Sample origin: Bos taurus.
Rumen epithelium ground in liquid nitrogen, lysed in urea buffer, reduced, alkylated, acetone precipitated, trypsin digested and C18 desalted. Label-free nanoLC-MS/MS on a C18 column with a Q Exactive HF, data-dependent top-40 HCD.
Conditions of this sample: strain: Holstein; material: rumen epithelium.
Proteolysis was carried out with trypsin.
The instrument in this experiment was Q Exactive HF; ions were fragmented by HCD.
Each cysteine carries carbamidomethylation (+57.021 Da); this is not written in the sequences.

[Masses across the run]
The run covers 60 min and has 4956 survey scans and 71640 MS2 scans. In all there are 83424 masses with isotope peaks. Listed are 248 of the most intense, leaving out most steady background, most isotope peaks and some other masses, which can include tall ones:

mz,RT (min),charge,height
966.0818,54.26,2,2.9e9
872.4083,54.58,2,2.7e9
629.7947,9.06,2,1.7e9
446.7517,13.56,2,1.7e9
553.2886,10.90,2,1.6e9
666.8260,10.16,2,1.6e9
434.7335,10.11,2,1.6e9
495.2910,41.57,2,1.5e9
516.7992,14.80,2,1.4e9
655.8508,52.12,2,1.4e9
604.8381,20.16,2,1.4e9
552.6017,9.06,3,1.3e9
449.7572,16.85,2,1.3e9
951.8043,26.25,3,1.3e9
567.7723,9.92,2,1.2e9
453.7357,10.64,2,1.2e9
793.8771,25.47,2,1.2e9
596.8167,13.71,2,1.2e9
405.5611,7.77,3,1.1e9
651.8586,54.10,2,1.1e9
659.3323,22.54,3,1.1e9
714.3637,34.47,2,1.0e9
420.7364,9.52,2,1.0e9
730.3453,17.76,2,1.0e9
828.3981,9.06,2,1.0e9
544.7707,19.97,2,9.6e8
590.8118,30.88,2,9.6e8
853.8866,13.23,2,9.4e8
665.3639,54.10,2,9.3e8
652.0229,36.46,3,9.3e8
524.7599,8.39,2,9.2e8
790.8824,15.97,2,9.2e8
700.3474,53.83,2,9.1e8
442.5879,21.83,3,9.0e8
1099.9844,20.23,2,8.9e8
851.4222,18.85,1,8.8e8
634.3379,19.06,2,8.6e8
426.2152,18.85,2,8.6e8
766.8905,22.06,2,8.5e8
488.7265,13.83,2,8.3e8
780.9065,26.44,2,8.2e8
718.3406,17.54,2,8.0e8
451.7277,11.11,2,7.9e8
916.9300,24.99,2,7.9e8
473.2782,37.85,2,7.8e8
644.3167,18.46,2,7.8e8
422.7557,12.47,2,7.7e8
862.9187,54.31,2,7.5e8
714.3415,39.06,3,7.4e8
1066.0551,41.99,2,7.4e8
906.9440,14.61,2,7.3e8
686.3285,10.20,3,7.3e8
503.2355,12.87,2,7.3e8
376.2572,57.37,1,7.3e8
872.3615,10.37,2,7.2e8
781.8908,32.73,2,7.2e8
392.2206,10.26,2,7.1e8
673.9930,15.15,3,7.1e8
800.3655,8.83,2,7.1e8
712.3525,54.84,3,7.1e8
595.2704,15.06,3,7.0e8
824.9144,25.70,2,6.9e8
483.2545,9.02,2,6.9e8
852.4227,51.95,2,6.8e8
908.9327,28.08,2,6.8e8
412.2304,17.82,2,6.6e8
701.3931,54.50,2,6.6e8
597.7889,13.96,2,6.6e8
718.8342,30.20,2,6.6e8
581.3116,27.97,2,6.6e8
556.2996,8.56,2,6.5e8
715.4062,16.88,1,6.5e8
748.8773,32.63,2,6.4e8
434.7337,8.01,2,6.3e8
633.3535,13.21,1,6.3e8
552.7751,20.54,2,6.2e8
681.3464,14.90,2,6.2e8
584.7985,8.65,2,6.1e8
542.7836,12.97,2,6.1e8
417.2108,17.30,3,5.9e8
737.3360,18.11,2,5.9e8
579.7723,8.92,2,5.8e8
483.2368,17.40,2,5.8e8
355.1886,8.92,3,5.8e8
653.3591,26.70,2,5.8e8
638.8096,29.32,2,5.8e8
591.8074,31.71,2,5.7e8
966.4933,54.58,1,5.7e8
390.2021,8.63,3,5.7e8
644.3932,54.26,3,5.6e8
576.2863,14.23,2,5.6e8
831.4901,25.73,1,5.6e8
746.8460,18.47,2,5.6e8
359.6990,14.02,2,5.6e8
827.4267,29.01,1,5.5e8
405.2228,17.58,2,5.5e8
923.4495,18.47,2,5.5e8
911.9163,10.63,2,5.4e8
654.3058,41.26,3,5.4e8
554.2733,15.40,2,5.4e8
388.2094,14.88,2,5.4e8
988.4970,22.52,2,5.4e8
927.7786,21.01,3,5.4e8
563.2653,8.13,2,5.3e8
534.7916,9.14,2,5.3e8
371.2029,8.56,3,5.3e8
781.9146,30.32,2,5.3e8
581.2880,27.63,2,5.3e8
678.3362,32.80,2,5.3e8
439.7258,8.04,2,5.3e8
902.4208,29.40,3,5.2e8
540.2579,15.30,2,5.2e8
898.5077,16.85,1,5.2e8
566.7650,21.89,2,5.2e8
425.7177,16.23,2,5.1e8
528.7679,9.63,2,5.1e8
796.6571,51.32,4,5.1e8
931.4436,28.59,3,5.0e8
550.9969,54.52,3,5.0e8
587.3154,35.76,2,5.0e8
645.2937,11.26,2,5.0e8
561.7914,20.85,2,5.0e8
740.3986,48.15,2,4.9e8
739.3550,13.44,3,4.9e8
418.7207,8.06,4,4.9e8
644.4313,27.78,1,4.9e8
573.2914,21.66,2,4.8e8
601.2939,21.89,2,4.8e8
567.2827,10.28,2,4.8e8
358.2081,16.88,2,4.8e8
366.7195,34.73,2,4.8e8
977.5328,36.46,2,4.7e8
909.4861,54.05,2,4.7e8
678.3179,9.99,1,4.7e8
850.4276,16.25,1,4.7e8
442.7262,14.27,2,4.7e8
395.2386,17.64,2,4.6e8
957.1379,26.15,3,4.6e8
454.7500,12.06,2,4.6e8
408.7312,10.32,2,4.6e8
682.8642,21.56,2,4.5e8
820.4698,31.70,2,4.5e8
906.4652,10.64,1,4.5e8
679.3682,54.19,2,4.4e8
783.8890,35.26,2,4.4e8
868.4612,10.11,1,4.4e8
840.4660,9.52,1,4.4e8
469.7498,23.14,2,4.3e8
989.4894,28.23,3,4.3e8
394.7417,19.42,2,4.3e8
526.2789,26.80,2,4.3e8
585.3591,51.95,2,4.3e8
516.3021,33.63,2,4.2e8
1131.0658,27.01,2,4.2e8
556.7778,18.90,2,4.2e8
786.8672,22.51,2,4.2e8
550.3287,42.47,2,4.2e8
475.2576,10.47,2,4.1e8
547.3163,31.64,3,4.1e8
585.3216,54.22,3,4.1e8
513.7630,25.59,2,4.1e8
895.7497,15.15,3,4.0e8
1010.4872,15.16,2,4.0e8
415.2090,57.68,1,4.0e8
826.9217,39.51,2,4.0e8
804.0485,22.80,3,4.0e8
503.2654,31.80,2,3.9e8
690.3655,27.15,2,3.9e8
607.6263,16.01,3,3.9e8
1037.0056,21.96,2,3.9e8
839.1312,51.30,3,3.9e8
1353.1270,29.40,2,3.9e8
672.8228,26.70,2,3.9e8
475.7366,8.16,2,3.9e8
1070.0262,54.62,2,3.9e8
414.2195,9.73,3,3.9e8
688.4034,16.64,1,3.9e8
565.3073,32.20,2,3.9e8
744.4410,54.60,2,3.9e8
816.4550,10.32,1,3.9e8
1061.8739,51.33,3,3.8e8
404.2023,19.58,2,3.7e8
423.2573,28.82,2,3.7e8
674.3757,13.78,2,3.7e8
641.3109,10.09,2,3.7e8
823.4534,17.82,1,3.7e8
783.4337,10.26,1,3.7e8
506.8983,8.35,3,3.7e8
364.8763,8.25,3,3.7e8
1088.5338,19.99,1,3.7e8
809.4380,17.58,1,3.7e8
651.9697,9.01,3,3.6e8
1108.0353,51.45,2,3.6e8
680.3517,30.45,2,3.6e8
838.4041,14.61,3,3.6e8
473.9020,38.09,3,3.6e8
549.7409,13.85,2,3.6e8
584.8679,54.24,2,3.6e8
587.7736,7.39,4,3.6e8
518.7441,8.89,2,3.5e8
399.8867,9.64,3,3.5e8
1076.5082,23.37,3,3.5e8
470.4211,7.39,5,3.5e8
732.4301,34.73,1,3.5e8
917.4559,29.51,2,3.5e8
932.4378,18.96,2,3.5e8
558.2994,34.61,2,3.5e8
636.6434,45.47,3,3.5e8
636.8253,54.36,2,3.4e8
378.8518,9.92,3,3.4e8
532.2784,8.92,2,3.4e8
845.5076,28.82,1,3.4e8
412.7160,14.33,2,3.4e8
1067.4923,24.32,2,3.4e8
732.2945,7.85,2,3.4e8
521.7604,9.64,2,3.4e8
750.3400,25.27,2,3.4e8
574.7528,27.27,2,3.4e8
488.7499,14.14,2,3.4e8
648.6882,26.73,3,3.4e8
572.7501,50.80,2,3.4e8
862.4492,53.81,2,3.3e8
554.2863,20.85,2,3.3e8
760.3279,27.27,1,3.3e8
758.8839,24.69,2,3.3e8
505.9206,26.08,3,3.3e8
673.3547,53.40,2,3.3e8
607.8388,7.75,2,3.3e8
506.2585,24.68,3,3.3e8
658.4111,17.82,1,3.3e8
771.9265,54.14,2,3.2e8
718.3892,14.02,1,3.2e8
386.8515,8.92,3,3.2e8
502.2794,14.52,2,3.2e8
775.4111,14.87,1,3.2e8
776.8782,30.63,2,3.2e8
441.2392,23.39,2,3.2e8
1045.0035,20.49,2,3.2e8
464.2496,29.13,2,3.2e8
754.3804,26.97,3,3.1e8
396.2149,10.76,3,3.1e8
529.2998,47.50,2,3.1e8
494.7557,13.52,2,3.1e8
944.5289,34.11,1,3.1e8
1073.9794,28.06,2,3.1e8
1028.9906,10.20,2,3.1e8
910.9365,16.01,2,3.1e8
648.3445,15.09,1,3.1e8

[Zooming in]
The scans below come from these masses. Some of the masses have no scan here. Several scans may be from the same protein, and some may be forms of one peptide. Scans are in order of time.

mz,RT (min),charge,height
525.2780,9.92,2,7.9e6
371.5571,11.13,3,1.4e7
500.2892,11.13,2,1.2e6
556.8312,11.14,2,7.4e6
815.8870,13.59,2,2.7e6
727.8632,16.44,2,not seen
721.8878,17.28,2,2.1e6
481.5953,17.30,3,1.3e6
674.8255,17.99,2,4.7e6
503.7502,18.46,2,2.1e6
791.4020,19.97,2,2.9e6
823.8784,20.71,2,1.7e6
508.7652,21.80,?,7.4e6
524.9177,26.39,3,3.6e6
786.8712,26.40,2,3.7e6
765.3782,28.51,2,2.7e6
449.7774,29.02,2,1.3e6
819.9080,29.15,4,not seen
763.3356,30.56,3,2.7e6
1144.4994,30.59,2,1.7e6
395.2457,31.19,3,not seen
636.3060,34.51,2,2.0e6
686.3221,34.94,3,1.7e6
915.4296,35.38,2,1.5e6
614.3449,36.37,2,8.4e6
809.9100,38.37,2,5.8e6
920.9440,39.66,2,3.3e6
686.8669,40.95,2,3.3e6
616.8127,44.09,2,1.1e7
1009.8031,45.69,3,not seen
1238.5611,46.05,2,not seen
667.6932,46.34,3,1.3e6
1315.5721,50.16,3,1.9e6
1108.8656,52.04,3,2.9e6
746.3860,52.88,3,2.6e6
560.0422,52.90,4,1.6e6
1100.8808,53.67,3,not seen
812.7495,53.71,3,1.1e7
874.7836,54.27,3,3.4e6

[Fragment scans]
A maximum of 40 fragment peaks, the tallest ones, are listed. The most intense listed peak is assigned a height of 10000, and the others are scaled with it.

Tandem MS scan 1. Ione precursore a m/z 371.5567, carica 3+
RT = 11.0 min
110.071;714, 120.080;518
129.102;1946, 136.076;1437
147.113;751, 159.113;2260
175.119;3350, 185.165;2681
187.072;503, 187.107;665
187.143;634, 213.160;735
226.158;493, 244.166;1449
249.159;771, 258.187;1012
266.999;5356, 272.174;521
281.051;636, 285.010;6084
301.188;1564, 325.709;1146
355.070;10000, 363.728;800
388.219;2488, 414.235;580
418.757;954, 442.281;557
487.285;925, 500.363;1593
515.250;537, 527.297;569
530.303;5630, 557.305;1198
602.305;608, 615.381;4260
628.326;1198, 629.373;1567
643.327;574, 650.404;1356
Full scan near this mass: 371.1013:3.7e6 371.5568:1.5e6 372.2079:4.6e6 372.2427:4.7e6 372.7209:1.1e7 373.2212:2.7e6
Fragment ions: y1 +K (147.113), y5 (650.404), y5²⁺ (325.709), y7²⁺ +SV (418.757), y1-H2O (129.102), a2 (249.159), immonium H (110.071), immonium Y (136.076)
Peptide call: LYSVHRPIK 90%
Protein: Microfibrillar-associated protein 5 (MFAP5, Q28022)

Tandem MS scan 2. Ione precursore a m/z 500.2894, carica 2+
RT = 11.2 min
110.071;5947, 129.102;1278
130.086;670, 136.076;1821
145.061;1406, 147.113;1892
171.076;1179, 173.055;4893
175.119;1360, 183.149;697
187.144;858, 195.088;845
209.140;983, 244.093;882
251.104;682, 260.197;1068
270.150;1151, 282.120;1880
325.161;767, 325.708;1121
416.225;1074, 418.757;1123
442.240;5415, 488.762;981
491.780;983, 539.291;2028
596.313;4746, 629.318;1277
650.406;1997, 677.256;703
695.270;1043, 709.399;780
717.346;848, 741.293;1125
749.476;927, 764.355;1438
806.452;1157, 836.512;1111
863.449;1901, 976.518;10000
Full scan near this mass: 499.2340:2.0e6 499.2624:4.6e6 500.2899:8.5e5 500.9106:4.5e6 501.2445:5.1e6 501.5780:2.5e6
Compared with scan 1, the neutral mass is about 113.08 Da lighter. The two peak together, so the shorter may have broken off the longer in the ion source. Recurring here: that scan's y1, y5, y5²⁺ and y7²⁺.
Fragment ions: y1 +K (147.113), y2 +I (260.197), y5 +HRP (650.406), y5²⁺ (325.708), y6 +V (749.476), y7 +S (836.512), y7²⁺ (418.757), b2 +YS (251.104), y1-H2O (129.102), y1-NH3 (130.086), prec-NH3²⁺ (491.780), immonium H (110.071), immonium Y (136.076)
Peptide call: YSVHRPIK 99%
Protein: Microfibrillar-associated protein 5 (MFAP5, Q28022)

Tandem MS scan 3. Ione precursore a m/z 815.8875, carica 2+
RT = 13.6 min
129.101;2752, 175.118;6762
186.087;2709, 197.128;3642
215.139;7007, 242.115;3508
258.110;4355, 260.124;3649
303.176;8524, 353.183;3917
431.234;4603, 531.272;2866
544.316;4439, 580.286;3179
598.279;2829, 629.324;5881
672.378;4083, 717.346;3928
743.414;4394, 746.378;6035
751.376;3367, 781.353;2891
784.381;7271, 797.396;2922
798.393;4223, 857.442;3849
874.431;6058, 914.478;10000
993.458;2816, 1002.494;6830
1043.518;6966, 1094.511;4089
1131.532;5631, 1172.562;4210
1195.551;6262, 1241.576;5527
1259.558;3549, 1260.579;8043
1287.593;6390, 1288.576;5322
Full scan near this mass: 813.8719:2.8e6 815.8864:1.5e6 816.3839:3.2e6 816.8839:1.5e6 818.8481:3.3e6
Fragment ions: y1 +R (175.118), y3 +AG (303.176), y7 (746.378), y8 +Q (874.431), y9 +Q (1002.494), y10 +E (1131.532), y11 +E (1260.579), b3-H2O (353.183), a2 (215.139)
Peptide call: ELQEEQQSQEVAGR 99%
Protein: Cingulin (CGN, F1MYN2)

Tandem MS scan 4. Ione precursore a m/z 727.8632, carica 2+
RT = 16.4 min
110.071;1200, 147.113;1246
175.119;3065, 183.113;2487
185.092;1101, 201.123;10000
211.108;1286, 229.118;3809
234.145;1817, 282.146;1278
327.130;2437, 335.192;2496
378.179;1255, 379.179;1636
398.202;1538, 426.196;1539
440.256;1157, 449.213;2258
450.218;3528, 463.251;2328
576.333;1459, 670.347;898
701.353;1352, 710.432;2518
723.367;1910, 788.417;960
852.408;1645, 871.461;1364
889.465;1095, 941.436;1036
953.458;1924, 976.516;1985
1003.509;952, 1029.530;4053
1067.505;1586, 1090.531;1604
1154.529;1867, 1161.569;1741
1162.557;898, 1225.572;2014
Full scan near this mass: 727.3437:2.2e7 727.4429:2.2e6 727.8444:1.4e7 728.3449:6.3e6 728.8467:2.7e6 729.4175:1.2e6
Fragment ions: y1 +K (147.113), y2 +S (234.145), y7 (701.353), y9 +AV (871.461), y11 +GT (1029.530), y15²⁺ (670.347), b4 (327.130), b5 +V (426.196), a2 (185.092), a5 (398.202), immonium H (110.071)
Peptide call: DPGGVGTAVTAASHSK 90%
Protein: Family with sequence similarity 83 member H (FAM83H, A0A3Q1M4P9)
Probably mixed in: EVASNTEM(ox)IQTSK (2+), giving b2 (229.118), y3 (335.192), y4 (463.251), y5 (576.333), y6 (723.367), y7 (852.408), y8 (953.458), y9 (1067.505), y10 (1154.529), y11 (1225.572)

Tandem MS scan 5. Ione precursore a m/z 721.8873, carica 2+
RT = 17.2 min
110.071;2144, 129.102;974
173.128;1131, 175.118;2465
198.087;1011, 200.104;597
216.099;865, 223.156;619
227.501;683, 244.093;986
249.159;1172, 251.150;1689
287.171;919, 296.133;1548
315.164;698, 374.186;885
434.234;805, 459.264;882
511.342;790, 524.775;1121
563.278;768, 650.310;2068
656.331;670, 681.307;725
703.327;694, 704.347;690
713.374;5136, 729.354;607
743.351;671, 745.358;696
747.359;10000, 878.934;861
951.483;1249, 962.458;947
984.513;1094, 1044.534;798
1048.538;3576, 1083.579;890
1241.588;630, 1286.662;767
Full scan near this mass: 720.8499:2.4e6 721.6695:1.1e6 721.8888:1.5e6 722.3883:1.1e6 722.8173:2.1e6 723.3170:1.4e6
Fragment ions: y1 +R (175.118), y4 +VQG (459.264), y9 (1044.534), y11 +LE (1286.662), b8 (984.513), b9 +V (1083.579), prec-NH3²⁺ (713.374)
Peptide call: RLESQLQEVQGR 90%
Protein: Myosin heavy chain 14 (MYH14, A0AAA9S4Q7)

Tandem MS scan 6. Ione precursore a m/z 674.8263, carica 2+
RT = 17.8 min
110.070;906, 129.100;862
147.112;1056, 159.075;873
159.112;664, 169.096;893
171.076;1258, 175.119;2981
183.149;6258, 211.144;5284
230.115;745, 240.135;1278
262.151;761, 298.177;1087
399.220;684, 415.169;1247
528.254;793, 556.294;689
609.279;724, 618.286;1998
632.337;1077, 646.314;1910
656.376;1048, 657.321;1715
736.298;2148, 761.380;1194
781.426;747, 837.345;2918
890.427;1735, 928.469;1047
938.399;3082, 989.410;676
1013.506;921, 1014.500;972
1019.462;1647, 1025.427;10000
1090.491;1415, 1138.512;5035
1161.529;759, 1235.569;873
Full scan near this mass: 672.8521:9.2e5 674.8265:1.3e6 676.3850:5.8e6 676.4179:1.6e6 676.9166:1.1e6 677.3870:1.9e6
Fragment ions: y1 +R (175.119), y6 (736.298), y7 +T (837.345), y8 +T (938.399), y9 +S (1025.427), y10 +L (1138.512), y11 +P (1235.569), y11²⁺ (618.286), b2 +LP (211.144), b10 (1014.500), y11-H2O²⁺ (609.279), a2 (183.149), internal PLS (298.177), internal PLST (399.220)
Peptide call: LPLSTTSNEACR 99%
Protein: Tetratricopeptide repeat protein 38 (TTC38, A0A3Q1M6S8)
Probably mixed in: VSAAEEELQESR (2+), giving y2 (262.151), y5 (632.337), y6 (761.380), y8 (1019.462), y9 (1090.491), y10 (1161.529)

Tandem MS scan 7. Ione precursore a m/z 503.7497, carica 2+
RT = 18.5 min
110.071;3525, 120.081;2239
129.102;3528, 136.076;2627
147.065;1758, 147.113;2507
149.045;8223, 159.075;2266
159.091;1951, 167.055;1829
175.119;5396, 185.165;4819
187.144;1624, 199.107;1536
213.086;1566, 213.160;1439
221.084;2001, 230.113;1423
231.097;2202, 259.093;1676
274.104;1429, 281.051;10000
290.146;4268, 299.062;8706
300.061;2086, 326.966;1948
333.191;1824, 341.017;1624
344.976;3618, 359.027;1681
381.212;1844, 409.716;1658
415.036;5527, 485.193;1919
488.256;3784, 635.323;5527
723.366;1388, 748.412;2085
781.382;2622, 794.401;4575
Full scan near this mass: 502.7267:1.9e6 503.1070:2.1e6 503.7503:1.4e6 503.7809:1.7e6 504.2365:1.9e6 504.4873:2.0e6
Fragment ions: y1 +R (175.119), y4 +AQN (488.256), y5 +F (635.323), y6 +I (748.412), b2 +EE (259.093), a2 (231.097), immonium F (120.081)
Peptide call: EEIFAQNR 99%
Protein: Myosin heavy chain 14 (MYH14, A0AAA9S4Q7)

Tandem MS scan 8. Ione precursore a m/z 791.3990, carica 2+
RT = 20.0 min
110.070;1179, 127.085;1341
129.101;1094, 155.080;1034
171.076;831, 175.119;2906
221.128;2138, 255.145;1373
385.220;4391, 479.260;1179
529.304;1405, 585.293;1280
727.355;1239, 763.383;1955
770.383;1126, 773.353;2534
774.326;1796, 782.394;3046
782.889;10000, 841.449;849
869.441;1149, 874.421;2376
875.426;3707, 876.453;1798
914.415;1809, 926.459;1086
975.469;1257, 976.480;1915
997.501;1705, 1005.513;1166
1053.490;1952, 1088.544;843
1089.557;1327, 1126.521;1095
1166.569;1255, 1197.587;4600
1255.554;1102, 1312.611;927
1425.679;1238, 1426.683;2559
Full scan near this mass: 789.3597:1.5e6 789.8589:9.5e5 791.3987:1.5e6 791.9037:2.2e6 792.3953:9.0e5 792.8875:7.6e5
Fragment ions: y1 +R (175.119), y5 (529.304), y9 (869.441), y10 +G (926.459), y11 +A (997.501), y12 +E (1126.521), y13 +A (1197.587), y14 +D (1312.611), y15 +L (1425.679), b3 +RLD (385.220), b5 +AE (585.293), b11 (1053.490), b12 +L (1166.569), y2-NH3 (255.145), prec-H2O²⁺ (782.394), prec-NH3²⁺ (782.889), internal GP-CO (127.085), internal GP (155.080)
Peptide call: RLDAEAGPGGELSGPR 99%
Protein: Family with sequence similarity 83 member H (FAM83H, A0A3Q1M4P9)

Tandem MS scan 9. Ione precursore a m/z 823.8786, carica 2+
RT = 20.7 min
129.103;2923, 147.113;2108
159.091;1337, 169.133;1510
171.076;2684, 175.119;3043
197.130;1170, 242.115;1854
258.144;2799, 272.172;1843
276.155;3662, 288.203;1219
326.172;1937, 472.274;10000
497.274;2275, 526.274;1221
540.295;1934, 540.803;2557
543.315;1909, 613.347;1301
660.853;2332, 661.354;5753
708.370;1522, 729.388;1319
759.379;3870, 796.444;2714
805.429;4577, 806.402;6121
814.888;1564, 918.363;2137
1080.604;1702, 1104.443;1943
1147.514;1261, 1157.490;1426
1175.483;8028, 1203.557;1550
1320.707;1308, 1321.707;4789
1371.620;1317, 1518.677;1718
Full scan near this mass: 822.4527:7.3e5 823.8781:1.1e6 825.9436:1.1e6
Fragment ions: y1 +K (147.113), y2 +E (276.155), y4 +PV (472.274), y5 +A (543.315), y6 +W (729.388), y10 (1203.557), y13 +GEE (1518.677), b8 (918.363), b9 +W (1104.443), b10 +A (1175.483), b12 +PV (1371.620), y1-H2O (129.103), y2-H2O (258.144), b10-H2O (1157.490), prec-H2O²⁺ (814.888), internal PV-CO (169.133), internal PV (197.130), internal PVE (326.172), immonium W (159.091)
Peptide call: KGEESEEEWAPVEK 99%
Protein: Adipocyte enhancer-binding protein 1 (AEBP1, F1N1C7)

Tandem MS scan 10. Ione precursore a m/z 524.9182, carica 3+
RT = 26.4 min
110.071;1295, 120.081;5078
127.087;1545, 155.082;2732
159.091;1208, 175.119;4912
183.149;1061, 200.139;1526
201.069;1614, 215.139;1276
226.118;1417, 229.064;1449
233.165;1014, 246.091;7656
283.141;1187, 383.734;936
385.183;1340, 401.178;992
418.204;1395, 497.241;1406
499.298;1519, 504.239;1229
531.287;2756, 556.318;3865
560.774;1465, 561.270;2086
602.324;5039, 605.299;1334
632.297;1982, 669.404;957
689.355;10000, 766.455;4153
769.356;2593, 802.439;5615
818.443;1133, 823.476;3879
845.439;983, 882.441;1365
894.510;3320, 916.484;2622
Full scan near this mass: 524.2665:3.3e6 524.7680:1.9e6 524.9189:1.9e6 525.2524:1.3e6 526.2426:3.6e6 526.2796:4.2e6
Fragment ions: y1 +R (175.119), y4 +EAE (504.239), y5 +Q (632.297), y6 +H (769.356), y6²⁺ (385.183), y7 +L (882.441), y10²⁺ +AQQ (605.299), y8-NH3²⁺ (497.241), y9-H2O²⁺ (560.774), y9-NH3²⁺ (561.270), immonium H (110.071), immonium F (120.081)
Peptide call: ESFAQQLHQEAER 99%
Protein: Family with sequence similarity 83 member H (FAM83H, A0A3Q1M4P9)

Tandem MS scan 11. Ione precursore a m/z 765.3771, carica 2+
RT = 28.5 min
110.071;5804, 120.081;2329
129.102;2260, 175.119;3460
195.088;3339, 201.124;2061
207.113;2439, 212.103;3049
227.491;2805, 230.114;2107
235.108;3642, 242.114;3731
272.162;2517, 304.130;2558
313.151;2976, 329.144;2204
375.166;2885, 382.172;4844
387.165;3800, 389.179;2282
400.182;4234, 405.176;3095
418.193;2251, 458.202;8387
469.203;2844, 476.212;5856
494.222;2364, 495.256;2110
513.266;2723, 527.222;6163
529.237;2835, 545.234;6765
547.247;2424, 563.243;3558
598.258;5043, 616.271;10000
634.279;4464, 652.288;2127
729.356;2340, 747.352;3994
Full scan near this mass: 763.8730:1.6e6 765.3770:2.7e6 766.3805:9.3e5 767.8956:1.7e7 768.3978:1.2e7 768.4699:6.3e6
Fragment ions: y1 +R (175.119)
Peptide call: SGRGTGRGGGGGGGGGAPR via the M+2 peak 30%; alternatively HGLETQVMELQDK via the M+2 peak 20%; alternatively other 50%
The fragments do not clearly separate these candidates.

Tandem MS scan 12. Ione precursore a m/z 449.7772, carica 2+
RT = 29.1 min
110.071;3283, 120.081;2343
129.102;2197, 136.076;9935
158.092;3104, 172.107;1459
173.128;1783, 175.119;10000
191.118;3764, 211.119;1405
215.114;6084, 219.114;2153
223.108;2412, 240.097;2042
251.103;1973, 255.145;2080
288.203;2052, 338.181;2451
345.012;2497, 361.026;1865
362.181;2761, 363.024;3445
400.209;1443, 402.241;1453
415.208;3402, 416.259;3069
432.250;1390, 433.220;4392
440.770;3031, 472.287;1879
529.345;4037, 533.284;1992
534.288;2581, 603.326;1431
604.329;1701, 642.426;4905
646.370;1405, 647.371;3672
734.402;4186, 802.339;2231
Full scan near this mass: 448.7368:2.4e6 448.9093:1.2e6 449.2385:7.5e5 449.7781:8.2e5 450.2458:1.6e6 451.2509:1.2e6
Fragment ions: y1 +R (175.119), y2 +L (288.203), y3 +Q (416.259), y4 +L (529.345), y5 +L (642.426), y1-NH3 (158.092), b2-NH3 (240.097), prec-H2O²⁺ (440.770)
Peptide call: QQLLQLR 98%
Protein: Cingulin (CGN, F1MYN2)

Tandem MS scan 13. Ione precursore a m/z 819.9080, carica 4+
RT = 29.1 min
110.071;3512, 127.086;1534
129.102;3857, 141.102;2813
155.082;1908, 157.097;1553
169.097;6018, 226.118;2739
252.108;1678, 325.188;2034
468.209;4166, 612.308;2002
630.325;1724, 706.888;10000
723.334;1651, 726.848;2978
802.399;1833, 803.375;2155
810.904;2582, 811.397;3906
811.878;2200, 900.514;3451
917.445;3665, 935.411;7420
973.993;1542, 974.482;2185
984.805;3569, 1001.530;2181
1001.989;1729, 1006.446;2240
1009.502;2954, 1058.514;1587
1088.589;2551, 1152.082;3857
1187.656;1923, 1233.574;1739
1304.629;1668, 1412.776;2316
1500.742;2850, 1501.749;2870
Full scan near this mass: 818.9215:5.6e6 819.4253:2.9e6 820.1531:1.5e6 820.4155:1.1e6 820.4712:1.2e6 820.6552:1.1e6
Fragment ions: y6 (723.334), y8 +PD (935.411), y8²⁺ (468.209), y9 +A (1006.446), y12 +GGL (1233.574), y13 +A (1304.629), y15 +PV (1500.742), y24³⁺ (811.397), y30³⁺ (984.805), b2 +GV (157.097), b4 +PA (325.188), a2 (129.102), internal APG (226.118), immonium H (110.071), y15 iso1 (1501.749)
Peptide call: GVPAPGPTPAHSSPELGHSPVAGGLAPDMSDKDK 90%
Protein: Family with sequence similarity 83 member H (FAM83H, A0A3Q1M4P9)
Probably mixed in: KVPQVSTPTLVEVSR (2+), giving y8 (900.514), y10 (1088.589), y11 (1187.656), y13 (1412.776)

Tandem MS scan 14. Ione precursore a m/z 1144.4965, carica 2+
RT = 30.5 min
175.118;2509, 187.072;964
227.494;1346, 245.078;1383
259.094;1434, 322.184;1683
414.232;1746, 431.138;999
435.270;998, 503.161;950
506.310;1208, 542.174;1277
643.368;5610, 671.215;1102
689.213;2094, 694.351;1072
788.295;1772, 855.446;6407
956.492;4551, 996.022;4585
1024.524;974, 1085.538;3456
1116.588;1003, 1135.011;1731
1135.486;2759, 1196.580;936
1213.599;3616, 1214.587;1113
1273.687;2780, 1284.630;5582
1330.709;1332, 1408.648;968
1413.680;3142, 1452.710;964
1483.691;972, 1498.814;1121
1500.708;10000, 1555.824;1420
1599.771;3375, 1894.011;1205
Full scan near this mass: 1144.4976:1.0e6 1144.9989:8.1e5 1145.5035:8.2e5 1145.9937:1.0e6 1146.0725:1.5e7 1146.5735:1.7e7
Fragment ions: y1 +R (175.118), y2 +F (322.184), y3 +I (435.270), y4 +A (506.310), y5 +H (643.368), y7 +PD (855.446), y8 +T (956.492), y9 +E (1085.538), y10 +Q (1213.599), y11 +A (1284.630), y12 +E (1413.680), y13 +S (1500.708), y14 +V (1599.771), b2 +GE (187.072), b4 +DE (431.138), b7 +EEV (788.295), y10-NH3 (1196.580), y13-NH3 (1483.691), b5-H2O (542.174), b6-H2O (671.215), prec-H2O²⁺ (1135.486), internal ED (245.078), internal EE (259.094), internal EDEE (503.161)
Peptide call: GEDEEEVSEAQETPDHAIFR 99%
Protein: Adipocyte enhancer-binding protein 1 (AEBP1, F1N1C7)

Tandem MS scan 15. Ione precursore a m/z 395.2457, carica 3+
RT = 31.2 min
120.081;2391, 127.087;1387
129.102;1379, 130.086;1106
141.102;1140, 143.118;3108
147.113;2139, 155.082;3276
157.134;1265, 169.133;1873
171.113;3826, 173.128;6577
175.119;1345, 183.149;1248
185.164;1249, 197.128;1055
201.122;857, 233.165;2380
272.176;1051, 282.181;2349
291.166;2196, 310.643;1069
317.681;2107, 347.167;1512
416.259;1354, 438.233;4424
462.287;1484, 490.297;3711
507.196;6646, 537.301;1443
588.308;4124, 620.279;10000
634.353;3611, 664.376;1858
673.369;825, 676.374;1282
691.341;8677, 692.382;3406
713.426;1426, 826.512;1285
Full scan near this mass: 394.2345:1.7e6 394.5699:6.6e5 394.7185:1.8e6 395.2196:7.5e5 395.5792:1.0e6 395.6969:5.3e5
Fragment ions: y1 +K (147.113), y6 (713.426), y7 +L (826.512), y8²⁺ +P (462.287), y1-H2O (129.102), y1-NH3 (130.086), a2 (233.165), immonium F (120.081)
Peptide call: FIPLARPEIK 90%
Protein: Deoxynucleoside triphosphate triphosphohydrolase SAMHD1 (SAMHD1, Q0VCA5)

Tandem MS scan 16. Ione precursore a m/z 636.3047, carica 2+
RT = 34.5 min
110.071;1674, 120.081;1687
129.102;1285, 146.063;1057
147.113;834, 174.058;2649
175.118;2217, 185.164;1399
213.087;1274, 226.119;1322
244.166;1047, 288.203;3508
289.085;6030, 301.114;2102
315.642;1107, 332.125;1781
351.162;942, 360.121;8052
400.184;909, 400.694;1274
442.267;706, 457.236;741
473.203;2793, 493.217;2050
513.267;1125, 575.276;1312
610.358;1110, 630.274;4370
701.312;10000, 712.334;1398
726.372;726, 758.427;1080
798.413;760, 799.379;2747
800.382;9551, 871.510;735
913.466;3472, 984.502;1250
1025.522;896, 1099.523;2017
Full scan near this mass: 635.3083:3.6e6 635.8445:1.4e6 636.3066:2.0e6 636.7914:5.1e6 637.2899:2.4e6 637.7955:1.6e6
Fragment ions: y1 +R (175.118), y2 +L (288.203), y5 +GDD (575.276), y6 +H (712.334), y7²⁺ +S (400.184), b2 +(pyro)-QT (213.087), immonium H (110.071), immonium F (120.081)
Peptide call: (pyro)-QTFLSHGDDLR 99%
Protein: Family with sequence similarity 83 member H (FAM83H, A0A3Q1M4P9)

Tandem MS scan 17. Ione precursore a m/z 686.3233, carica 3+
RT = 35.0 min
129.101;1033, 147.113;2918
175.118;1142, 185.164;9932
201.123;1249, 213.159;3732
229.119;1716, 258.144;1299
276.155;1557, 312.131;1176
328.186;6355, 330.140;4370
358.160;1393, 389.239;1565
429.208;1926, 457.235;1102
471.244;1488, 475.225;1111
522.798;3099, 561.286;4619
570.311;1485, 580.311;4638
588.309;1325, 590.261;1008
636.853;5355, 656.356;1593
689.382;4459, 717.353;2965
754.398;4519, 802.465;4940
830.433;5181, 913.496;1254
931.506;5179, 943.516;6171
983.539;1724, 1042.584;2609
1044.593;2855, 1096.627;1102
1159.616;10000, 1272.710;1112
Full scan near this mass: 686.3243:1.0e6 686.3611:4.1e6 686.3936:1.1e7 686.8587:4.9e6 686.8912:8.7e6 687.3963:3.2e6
Fragment ions: y1 +R (175.118), b11²⁺ (590.261)
Peptide call: AGRPGFPDHDEFMLGTGPR 60%; alternatively M(ox)GFDMNNAWRISNINEK via the M+1 peak 5%; alternatively other 35%
The fragments do not clearly separate these candidates.
Protein: Family with sequence similarity 83 member H (FAM83H, A0A3Q1M4P9), if the peptide is right
Probably mixed in: NSQVILEIDNAR (2+), giving b3 (330.140), b4 (429.208), y4 (475.225), y5 (588.309), y6 (717.353), y7 (830.433), y8 (943.516), y9 (1042.584)

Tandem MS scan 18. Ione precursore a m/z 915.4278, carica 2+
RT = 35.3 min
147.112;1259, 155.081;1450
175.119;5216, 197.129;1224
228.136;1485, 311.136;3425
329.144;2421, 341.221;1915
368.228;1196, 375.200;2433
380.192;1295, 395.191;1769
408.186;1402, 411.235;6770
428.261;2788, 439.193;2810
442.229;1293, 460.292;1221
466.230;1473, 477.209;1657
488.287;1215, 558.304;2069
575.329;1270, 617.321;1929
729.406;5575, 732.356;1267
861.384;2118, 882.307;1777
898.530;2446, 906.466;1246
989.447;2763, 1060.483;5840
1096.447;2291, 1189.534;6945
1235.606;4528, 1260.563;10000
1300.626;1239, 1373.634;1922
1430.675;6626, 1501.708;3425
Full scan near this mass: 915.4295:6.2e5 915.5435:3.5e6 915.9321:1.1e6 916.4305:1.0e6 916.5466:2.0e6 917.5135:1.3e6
Fragment ions: y1 +R (175.119), y3 +AE (375.200), y5 +LE (617.321), y6 +D (732.356), y7 +E (861.384), y8 +Q (989.447), y9 +A (1060.483), y10 +E (1189.534), y11 +A (1260.563), y12 +L (1373.634), y13 +G (1430.675), y14 +A (1501.708), b3 +EAQ (329.144), b3-H2O (311.136), b5-H2O (439.193)
Peptide call: EAQAGLAEAQEDLEAER 99%
Protein: Myosin heavy chain 14 (MYH14, A0AAA9S4Q7)

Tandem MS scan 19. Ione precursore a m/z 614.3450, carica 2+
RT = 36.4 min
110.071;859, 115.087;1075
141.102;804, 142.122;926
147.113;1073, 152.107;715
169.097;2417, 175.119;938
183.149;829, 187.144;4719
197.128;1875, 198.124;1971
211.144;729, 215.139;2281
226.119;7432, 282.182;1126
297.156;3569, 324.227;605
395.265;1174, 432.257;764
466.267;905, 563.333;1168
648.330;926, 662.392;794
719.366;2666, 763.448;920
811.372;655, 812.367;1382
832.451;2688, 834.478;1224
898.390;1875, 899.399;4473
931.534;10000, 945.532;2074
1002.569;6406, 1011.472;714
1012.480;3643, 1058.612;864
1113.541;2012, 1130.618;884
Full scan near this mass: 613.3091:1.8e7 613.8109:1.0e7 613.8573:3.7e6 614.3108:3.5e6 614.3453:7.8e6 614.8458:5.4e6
Fragment ions: y1 +R (175.119), y5 (563.333), y6 +V (662.392), y7 +T (763.448), y8 +A (834.478), y9 +P (931.534), y9²⁺ (466.267), y10 +A (1002.569), y11 +Q (1130.618), b2 +PQ (226.119), b3 +A (297.156), b7-NH3 (648.330), a2 (198.124), internal AP-CO (141.102), internal AP (169.097)
Peptide call: PQAPATVGLAFR 99%
Protein: Elongin-B (TCEB2, Q3SZ32)

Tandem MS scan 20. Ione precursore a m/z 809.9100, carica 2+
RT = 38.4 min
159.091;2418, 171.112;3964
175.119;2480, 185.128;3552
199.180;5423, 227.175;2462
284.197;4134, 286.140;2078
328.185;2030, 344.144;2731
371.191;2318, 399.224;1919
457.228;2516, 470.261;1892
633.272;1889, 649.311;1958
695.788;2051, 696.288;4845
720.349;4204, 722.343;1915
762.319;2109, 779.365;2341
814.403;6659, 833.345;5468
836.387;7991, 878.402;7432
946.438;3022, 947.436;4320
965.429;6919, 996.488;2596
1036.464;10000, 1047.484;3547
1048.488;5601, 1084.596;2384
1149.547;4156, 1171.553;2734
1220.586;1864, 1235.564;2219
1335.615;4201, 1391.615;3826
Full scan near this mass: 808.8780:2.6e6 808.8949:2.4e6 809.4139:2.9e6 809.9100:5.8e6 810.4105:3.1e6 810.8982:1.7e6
Fragment ions: y1 +R (175.119), y6 (722.343), y7 +G (779.365), y8 +G (836.387), y9 +E (965.429), y10 +A (1036.464), y11 +L (1149.547), y12 +A (1220.586), y13 +D (1335.615), b2 +LA (185.128), b3 +V (284.197), b4 +D (399.224), b5 +A (470.261), internal AVD (286.140), internal DALA (371.191)
Peptide call: LAVDALAEGGPEAYSR 99%
Protein: Family with sequence similarity 83 member H (FAM83H, A0A3Q1M4P9)
Probably mixed in: ILDDLTIAESNCPR (2+), giving b2 (227.175), b4 (457.228), y5 (633.272), y6 (762.319), y8 (946.438), y9 (1047.484)

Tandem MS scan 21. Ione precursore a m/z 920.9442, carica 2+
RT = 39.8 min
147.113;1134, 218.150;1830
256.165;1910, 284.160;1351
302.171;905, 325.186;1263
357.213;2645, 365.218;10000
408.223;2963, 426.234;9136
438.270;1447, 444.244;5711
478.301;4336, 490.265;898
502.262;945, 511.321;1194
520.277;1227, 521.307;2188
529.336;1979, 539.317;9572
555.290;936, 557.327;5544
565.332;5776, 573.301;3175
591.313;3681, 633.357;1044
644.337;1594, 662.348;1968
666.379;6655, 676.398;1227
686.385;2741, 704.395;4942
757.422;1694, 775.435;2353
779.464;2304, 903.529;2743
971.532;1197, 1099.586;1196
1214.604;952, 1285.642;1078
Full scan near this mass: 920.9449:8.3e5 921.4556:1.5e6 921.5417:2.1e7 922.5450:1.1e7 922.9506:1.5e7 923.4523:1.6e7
Fragment ions: y10 (971.532), y12 +GA (1099.586), y13 +D (1214.604), y14 +A (1285.642)
Peptide call: YSYAAADGAGAVENLAAAR 60%; alternatively other 40%
Protein: Family with sequence similarity 83 member H (FAM83H, A0A3Q1M4P9), if the peptide is right

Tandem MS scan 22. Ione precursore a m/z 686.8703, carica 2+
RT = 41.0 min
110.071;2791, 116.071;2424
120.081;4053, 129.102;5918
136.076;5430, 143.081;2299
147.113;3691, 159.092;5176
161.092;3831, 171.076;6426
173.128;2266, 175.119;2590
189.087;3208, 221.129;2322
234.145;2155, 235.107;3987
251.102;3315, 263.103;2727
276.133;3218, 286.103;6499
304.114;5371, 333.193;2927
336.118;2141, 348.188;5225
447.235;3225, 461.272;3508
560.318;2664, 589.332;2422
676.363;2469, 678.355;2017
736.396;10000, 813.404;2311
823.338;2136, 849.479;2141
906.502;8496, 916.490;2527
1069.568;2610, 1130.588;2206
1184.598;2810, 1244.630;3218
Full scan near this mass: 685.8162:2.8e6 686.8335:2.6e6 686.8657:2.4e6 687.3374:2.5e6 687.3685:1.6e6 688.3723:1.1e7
Fragment ions: y1 +K (147.113), y2 +W (333.193), y3 +N (447.235), y4 +L (560.318), y7 +ENI (916.490), y9 +DV (1130.588), y10 +N (1244.630), b7 (813.404), y1-H2O (129.102), prec-NH3²⁺ (678.355), immonium W (159.092)
Peptide call: KNDVENILNWK 90%
Protein: Cytoplasmic aconitate hydratase (ACO1, Q0VCU1)
Probably mixed in: STDYGIFQINSK (2+), giving b2 (189.087), y2 (234.145), b3 (304.114), y3 (348.188), y4 (461.272), y5 (589.332), y6 (736.396), y7 (849.479), y8 (906.502), y9 (1069.568), y10 (1184.598)

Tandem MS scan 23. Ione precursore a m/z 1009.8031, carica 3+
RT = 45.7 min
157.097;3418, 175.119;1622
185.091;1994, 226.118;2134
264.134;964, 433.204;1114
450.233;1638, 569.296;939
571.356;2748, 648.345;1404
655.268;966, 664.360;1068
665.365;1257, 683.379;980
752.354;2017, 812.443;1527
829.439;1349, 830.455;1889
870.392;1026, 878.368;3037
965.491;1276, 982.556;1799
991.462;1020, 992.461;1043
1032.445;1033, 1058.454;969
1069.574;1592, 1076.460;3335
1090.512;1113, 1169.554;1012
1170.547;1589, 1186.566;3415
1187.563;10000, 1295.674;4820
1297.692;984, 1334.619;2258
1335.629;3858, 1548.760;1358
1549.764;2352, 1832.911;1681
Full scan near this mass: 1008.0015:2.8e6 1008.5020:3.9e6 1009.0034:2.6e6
Fragment ions: y1 +R (175.119), y5 (571.356), y8 +PQW (982.556), y9 +S (1069.574), y11 +PE (1295.674), y11²⁺ (648.345), b8 (878.368), b10 +PT (1076.460), b10-H2O (1058.454), internal PQEN(deam)GQ (655.268)
Peptide call: RADDEGSFPTPQEN(deam)GQPESPQWPSLVR via the M+2 peak 75%; alternatively RADDEGSFPTPQENGQ(deam)PESPQWPSLVR via the M+2 peak 5%; alternatively other 20%
Protein: Family with sequence similarity 83 member H (FAM83H, A0A3Q1M4P9), if the peptide is right

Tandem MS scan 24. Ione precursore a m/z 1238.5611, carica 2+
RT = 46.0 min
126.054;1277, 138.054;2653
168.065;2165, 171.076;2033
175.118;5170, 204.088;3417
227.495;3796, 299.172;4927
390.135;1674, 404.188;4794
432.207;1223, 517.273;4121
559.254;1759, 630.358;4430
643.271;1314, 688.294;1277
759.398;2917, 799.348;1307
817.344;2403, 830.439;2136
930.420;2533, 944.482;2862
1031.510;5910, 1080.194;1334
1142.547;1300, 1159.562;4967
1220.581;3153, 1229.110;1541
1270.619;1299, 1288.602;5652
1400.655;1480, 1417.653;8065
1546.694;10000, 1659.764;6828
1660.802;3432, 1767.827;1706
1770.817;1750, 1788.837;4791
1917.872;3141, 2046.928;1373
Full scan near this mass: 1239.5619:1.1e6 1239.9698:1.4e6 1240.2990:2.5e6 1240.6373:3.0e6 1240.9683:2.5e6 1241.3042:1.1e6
Fragment ions: y1 +R (175.118), y3 +ND (404.188), y4 +L (517.273), y5 +L (630.358), y6 +E (759.398), y7 +A (830.439), y8 +N (944.482), y9 +S (1031.510), y10 +Q (1159.562), y11 +E (1288.602), y12 +E (1417.653), y13 +E (1546.694), y14 +L (1659.764), y15 +E (1788.837), y16 +E (1917.872), y17 +E (2046.928), b3 +LGQ (299.172), b5 +ME (559.254), b6 +E (688.294), b7 +E (817.344), b8 +L (930.420), y10-NH3 (1142.547), y11-H2O (1270.619), y15-H2O (1770.817), internal MEE (390.135)
Peptide call: LGQMEEELEEEQSNAELLNDR 99%
Protein: Myosin heavy chain 14 (MYH14, A0AAA9S4Q7)

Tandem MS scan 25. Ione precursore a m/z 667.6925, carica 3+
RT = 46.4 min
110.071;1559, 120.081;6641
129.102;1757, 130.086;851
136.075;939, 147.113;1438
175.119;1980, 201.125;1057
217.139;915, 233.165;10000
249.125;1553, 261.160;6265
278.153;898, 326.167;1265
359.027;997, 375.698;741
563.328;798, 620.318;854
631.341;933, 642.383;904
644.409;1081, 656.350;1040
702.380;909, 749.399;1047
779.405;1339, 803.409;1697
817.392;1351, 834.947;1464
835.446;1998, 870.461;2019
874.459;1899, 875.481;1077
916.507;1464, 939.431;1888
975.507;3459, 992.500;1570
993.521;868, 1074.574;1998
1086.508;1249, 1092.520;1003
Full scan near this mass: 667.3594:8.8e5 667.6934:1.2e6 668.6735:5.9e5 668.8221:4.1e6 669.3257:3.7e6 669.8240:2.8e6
Fragment ions: nothing assigned
Peptide call: not identified
Part of the spectrum fits: RPPSAFFLFCSEYRPK (3+), giving y1 (147.113), y4 (563.328), b6 (656.350), y6 (779.405), b8 (916.507), y7 (939.431), y8 (1086.508)

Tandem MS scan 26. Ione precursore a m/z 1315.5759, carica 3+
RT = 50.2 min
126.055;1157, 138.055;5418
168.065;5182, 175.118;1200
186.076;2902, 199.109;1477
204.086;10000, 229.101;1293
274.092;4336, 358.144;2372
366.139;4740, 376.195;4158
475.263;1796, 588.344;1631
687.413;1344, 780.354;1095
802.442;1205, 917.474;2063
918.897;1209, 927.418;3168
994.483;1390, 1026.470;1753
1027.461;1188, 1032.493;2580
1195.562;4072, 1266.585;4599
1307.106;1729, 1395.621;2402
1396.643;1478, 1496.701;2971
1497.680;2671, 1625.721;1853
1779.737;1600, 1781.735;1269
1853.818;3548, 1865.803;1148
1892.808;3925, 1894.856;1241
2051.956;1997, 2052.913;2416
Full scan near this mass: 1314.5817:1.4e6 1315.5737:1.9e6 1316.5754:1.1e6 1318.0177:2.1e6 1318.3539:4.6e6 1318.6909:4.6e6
Fragment ions: y1 +R (175.118), y4 +SGG (376.195), y5 +V (475.263), y6 +L (588.344), y7 +V (687.413), y8 +D (802.442), y9 +D (917.474), y10 +D (1032.493), y11 +Y (1195.562), y12 +A (1266.585), y13 +E (1395.621), y14 +T (1496.701), y15 +E (1625.721), y17 +PM (1853.818), y17²⁺ (927.418), y19 +PT (2051.956), y19²⁺ (1026.470), b17 (1779.737), b18 +L (1892.808), y17-NH3²⁺ (918.897), internal PT (199.109), internal PM (229.101), internal PME (358.144)
Peptide call: LTSYLSGCHSEDAGDEGLPTPMETEAYDDDVLVSGGR via the M+1 peak 90%
Protein: Family with sequence similarity 83 member H (FAM83H, A0A3Q1M4P9)

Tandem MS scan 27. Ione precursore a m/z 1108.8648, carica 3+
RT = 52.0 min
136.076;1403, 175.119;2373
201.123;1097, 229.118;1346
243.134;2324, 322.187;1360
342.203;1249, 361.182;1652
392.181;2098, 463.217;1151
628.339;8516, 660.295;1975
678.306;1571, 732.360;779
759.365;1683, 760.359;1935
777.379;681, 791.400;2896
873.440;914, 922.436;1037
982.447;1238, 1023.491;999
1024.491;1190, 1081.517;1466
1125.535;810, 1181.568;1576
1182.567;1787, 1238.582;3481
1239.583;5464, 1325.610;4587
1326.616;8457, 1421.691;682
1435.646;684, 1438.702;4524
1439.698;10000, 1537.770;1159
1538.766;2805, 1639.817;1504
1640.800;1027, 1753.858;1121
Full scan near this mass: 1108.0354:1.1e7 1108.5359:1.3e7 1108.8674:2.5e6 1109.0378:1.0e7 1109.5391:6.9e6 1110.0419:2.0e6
Fragment ions: y1 +R (175.119), y2 +F (322.187), y8 (982.447), y9 +V (1081.517), b2 +LE (243.134), b3 +V (342.203), b14 (1538.766), immonium Y (136.076)
Peptide call: LEVLGCPVSPVHSYYAQNEVVTTDDLDFR via the M+1 peak 75%; alternatively LEVLGCPVSPVHSYYAQN(deam)EVVTTDDLDFR 10%; alternatively other 15%
A deamidated peptide is hard to tell from a heavier isotope of the unmodified one.
Protein: Adipocyte enhancer-binding protein 1 (AEBP1, F1N1C7)

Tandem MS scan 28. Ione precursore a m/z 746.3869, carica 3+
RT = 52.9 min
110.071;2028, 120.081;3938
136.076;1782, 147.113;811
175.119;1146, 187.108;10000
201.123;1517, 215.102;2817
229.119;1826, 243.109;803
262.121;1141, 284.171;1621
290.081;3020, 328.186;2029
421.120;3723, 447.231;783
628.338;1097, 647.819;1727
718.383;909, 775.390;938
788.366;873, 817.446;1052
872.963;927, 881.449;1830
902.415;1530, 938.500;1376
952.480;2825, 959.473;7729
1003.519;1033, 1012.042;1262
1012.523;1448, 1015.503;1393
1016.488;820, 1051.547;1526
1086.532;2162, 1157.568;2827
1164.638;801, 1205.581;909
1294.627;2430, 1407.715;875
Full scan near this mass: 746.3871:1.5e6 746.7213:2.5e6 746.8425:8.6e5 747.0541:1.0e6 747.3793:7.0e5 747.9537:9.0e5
Fragment ions: y1 +K (147.113), y2 +H (284.171), y6 (628.338), y7 +C (788.366), y8 +N (902.415), y9 +L (1015.503), y10 +A (1086.532), y11 +A (1157.568), y12 +H (1294.627), y12²⁺ (647.819), y13 +I (1407.715), y15²⁺ +LL (817.446), y17²⁺ +NQ (938.500), y18²⁺ +F (1012.042), b2 +DV (215.102), y16-NH3²⁺ (872.963), y18-NH3²⁺ (1003.519), a2 (187.108), internal NQ (243.109), internal FN (262.121), immonium H (110.071), immonium F (120.081)
Peptide call: DVFNQLLIHAALNCSSGLHK 99%
Protein: Tetratricopeptide repeat protein 38 (TTC38, A0A3Q1M6S8)
Probably mixed in: DIVLVAYSALGSQR (2+), giving y1 (175.119), b2 (229.119), b3 (328.186), y4 (447.231), y7 (718.383), y8 (881.449), y9 (952.480), y10 (1051.547), y11 (1164.638)

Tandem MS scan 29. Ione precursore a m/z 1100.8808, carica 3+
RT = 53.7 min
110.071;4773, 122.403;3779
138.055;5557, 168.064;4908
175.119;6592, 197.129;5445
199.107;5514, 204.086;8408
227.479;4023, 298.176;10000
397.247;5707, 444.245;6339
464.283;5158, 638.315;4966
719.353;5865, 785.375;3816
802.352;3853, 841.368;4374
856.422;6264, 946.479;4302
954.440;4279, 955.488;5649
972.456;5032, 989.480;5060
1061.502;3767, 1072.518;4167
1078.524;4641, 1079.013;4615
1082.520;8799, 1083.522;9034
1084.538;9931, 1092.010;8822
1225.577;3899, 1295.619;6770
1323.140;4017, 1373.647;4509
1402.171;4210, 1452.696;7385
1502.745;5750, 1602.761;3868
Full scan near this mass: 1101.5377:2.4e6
Fragment ions: y1 +R (175.119), y7 (719.353), y9 +LN (946.479), y10 +D (1061.502), y12 +AY (1295.619), y15 +GHL (1602.761), y25²⁺ (1323.140), y26²⁺ +T (1373.647), y27²⁺ +G (1402.171), y28²⁺ +T (1452.696), b2 +TP (199.107), b3 +V (298.176), b4 +V (397.247), immonium H (110.071)
Peptide call: TPVVTGTGPNFSLGELQGHLAYDLNPASTGMR 90%
Protein: Nuclear factor 1 (NFIC, A0AAA9TBG7)

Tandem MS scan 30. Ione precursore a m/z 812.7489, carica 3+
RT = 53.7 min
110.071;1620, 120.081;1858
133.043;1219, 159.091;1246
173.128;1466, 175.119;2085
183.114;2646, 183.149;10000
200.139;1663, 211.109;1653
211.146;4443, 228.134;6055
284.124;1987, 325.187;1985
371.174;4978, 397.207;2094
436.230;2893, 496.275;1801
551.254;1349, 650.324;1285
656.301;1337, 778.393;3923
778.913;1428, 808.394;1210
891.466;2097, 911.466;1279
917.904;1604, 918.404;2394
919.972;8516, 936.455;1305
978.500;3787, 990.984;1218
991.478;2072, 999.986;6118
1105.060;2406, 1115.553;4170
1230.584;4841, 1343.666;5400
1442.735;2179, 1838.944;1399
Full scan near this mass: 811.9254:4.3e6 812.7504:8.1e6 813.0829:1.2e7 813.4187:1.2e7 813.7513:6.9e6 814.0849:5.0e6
Fragment ions: y1 +R (175.119), y3 +FN (436.230), y4 +D (551.254), y5 +V (650.324), y7 +IQ (891.466), y8 +S (978.500), y9 +H (1115.553), y10 +D (1230.584), y11 +I (1343.666), y12 +V (1442.735), y16 (1838.944), y16²⁺ (919.972), y17²⁺ +C (999.986), y19²⁺ +PI (1105.060), b2 +IN (228.134), b3 +P (325.187), y16-NH3²⁺ (911.466), y17-H2O²⁺ (990.984), y17-NH3²⁺ (991.478), b2-NH3 (211.109), a2 (200.139), internal PI-CO (183.149), internal PI (211.146), internal PAD (284.124), internal PIC (371.174), internal PADL (397.207), internal PADLV (496.275), immonium H (110.071), immonium F (120.081), immonium C(cam) (133.043)
Peptide call: INPICPADLVIDHSIQVDFNR 99%
Protein: Cytoplasmic aconitate hydratase (ACO1, Q0VCU1)

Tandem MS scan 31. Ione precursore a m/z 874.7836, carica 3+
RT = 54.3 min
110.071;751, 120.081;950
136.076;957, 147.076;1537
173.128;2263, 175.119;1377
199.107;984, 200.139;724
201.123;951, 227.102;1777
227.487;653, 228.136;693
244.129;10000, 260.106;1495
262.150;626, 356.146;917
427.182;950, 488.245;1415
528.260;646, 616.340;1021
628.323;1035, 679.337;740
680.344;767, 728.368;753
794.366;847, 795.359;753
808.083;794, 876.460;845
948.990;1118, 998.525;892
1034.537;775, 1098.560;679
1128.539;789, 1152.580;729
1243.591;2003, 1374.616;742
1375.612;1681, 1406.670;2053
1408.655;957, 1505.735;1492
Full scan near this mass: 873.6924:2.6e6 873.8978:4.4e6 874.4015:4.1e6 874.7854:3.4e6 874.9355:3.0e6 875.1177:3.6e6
Fragment ions: y1 +R (175.119), y2 +S (262.150), y4 +PE (488.245), y5 +K (616.340), y16²⁺ (948.990), y17²⁺ +V (998.525), y19²⁺ +EA (1098.560), y21³⁺ +PE (808.083), b2 +SL (201.123), b13-H2O²⁺ (679.337), a2 (173.128), internal PEE (356.146), internal PEEA (427.182), immonium H (110.071), immonium F (120.081)
Peptide call: SLPEEAVAEIQHAEEFLIKPESR 90%
Protein: H/ACA ribonucleoprotein complex subunit DKC1 (DKC1, A7YWH5)

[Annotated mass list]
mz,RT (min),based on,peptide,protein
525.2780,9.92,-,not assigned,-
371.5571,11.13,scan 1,LYSVHRPIK,MFAP5
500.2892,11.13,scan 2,YSVHRPIK,MFAP5
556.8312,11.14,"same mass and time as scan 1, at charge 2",LYSVHRPIK,MFAP5
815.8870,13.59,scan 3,ELQEEQQSQEVAGR,CGN
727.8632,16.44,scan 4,DPGGVGTAVTAASHSK,FAM83H
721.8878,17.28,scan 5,RLESQLQEVQGR,MYH14
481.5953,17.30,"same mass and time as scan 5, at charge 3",RLESQLQEVQGR,MYH14
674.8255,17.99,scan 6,LPLSTTSNEACR,TTC38
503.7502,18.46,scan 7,EEIFAQNR,MYH14
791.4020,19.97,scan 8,RLDAEAGPGGELSGPR,FAM83H
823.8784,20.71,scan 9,KGEESEEEWAPVEK,AEBP1
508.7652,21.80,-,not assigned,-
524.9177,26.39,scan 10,ESFAQQLHQEAER,FAM83H
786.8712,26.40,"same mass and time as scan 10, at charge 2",ESFAQQLHQEAER,FAM83H
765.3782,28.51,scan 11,SGRGTGRGGGGGGGGGAPR via the M+2 peak (only a guess),-
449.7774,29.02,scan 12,QQLLQLR,CGN
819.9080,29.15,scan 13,GVPAPGPTPAHSSPELGHSPVAGGLAPDMSDKDK,FAM83H
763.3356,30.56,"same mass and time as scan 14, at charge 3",GEDEEEVSEAQETPDHAIFR,AEBP1
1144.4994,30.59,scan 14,GEDEEEVSEAQETPDHAIFR,AEBP1
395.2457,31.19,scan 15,FIPLARPEIK,SAMHD1
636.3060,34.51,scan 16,(pyro)-QTFLSHGDDLR,FAM83H
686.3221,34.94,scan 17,AGRPGFPDHDEFMLGTGPR (uncertain),"FAM83H, if the peptide is right"
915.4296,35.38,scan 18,EAQAGLAEAQEDLEAER,MYH14
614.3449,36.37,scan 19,PQAPATVGLAFR,TCEB2
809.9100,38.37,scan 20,LAVDALAEGGPEAYSR,FAM83H
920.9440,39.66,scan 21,YSYAAADGAGAVENLAAAR (uncertain),"FAM83H, if the peptide is right"
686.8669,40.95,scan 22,KNDVENILNWK,ACO1
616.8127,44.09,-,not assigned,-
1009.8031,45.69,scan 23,RADDEGSFPTPQEN(deam)GQPESPQWPSLVR via the M+2 peak (uncertain),"FAM83H, if the peptide is right"
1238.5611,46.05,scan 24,LGQMEEELEEEQSNAELLNDR,MYH14
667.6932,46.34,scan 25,not assigned,-
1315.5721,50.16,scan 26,LTSYLSGCHSEDAGDEGLPTPMETEAYDDDVLVSGGR via the M+1 peak,FAM83H
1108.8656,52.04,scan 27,LEVLGCPVSPVHSYYAQNEVVTTDDLDFR via the M+1 peak (uncertain),AEBP1
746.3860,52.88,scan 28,DVFNQLLIHAALNCSSGLHK,TTC38
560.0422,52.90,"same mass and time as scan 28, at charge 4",DVFNQLLIHAALNCSSGLHK,TTC38
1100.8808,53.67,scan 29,TPVVTGTGPNFSLGELQGHLAYDLNPASTGMR,NFIC
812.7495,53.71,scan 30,INPICPADLVIDHSIQVDFNR,ACO1
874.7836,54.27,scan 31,SLPEEAVAEIQHAEEFLIKPESR,DKC1

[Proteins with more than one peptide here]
- Scans 1 and 2: 2 peptides of Microfibrillar-associated protein 5 (MFAP5, Q28022). These scans cover residues 91-99 of its 170 residues.
- Scans 3 and 12: 2 peptides of Cingulin (CGN, F1MYN2). These scans cover residues 596-602 and 652-665 of its 1209 residues.
- Scans 4, 8, 10, 13, 16, 20 and 26: 7 peptides of Family with sequence similarity 83 member H (FAM83H, A0A3Q1M4P9). These scans cover residues 221-236, 570-585, 624-634, 775-811, 941-956, 990-1002 and 1249-1282 of its 1372 residues. Scans 17, 21 and 23 may belong here too.
- Scans 5, 7, 18 and 24: 4 peptides of Myosin heavy chain 14 (MYH14, A0AAA9S4Q7). These scans cover residues 1227-1243, 1368-1379, 1781-1788 and 1850-1870 of its 2093 residues.
- Scans 6 and 28: 2 peptides of Tetratricopeptide repeat protein 38 (TTC38, A0A3Q1M6S8). These scans cover residues 16-27 and 414-433 of its 467 residues.
- Scans 9, 14 and 27: 3 peptides of Adipocyte enhancer-binding protein 1 (AEBP1, F1N1C7). These scans cover residues 393-406, 559-587 and 818-837 of its 1170 residues.
- Scans 22 and 30: 2 peptides of Cytoplasmic aconitate hydratase (ACO1, Q0VCU1). These scans cover residues 57-67 and 114-134 of its 889 residues.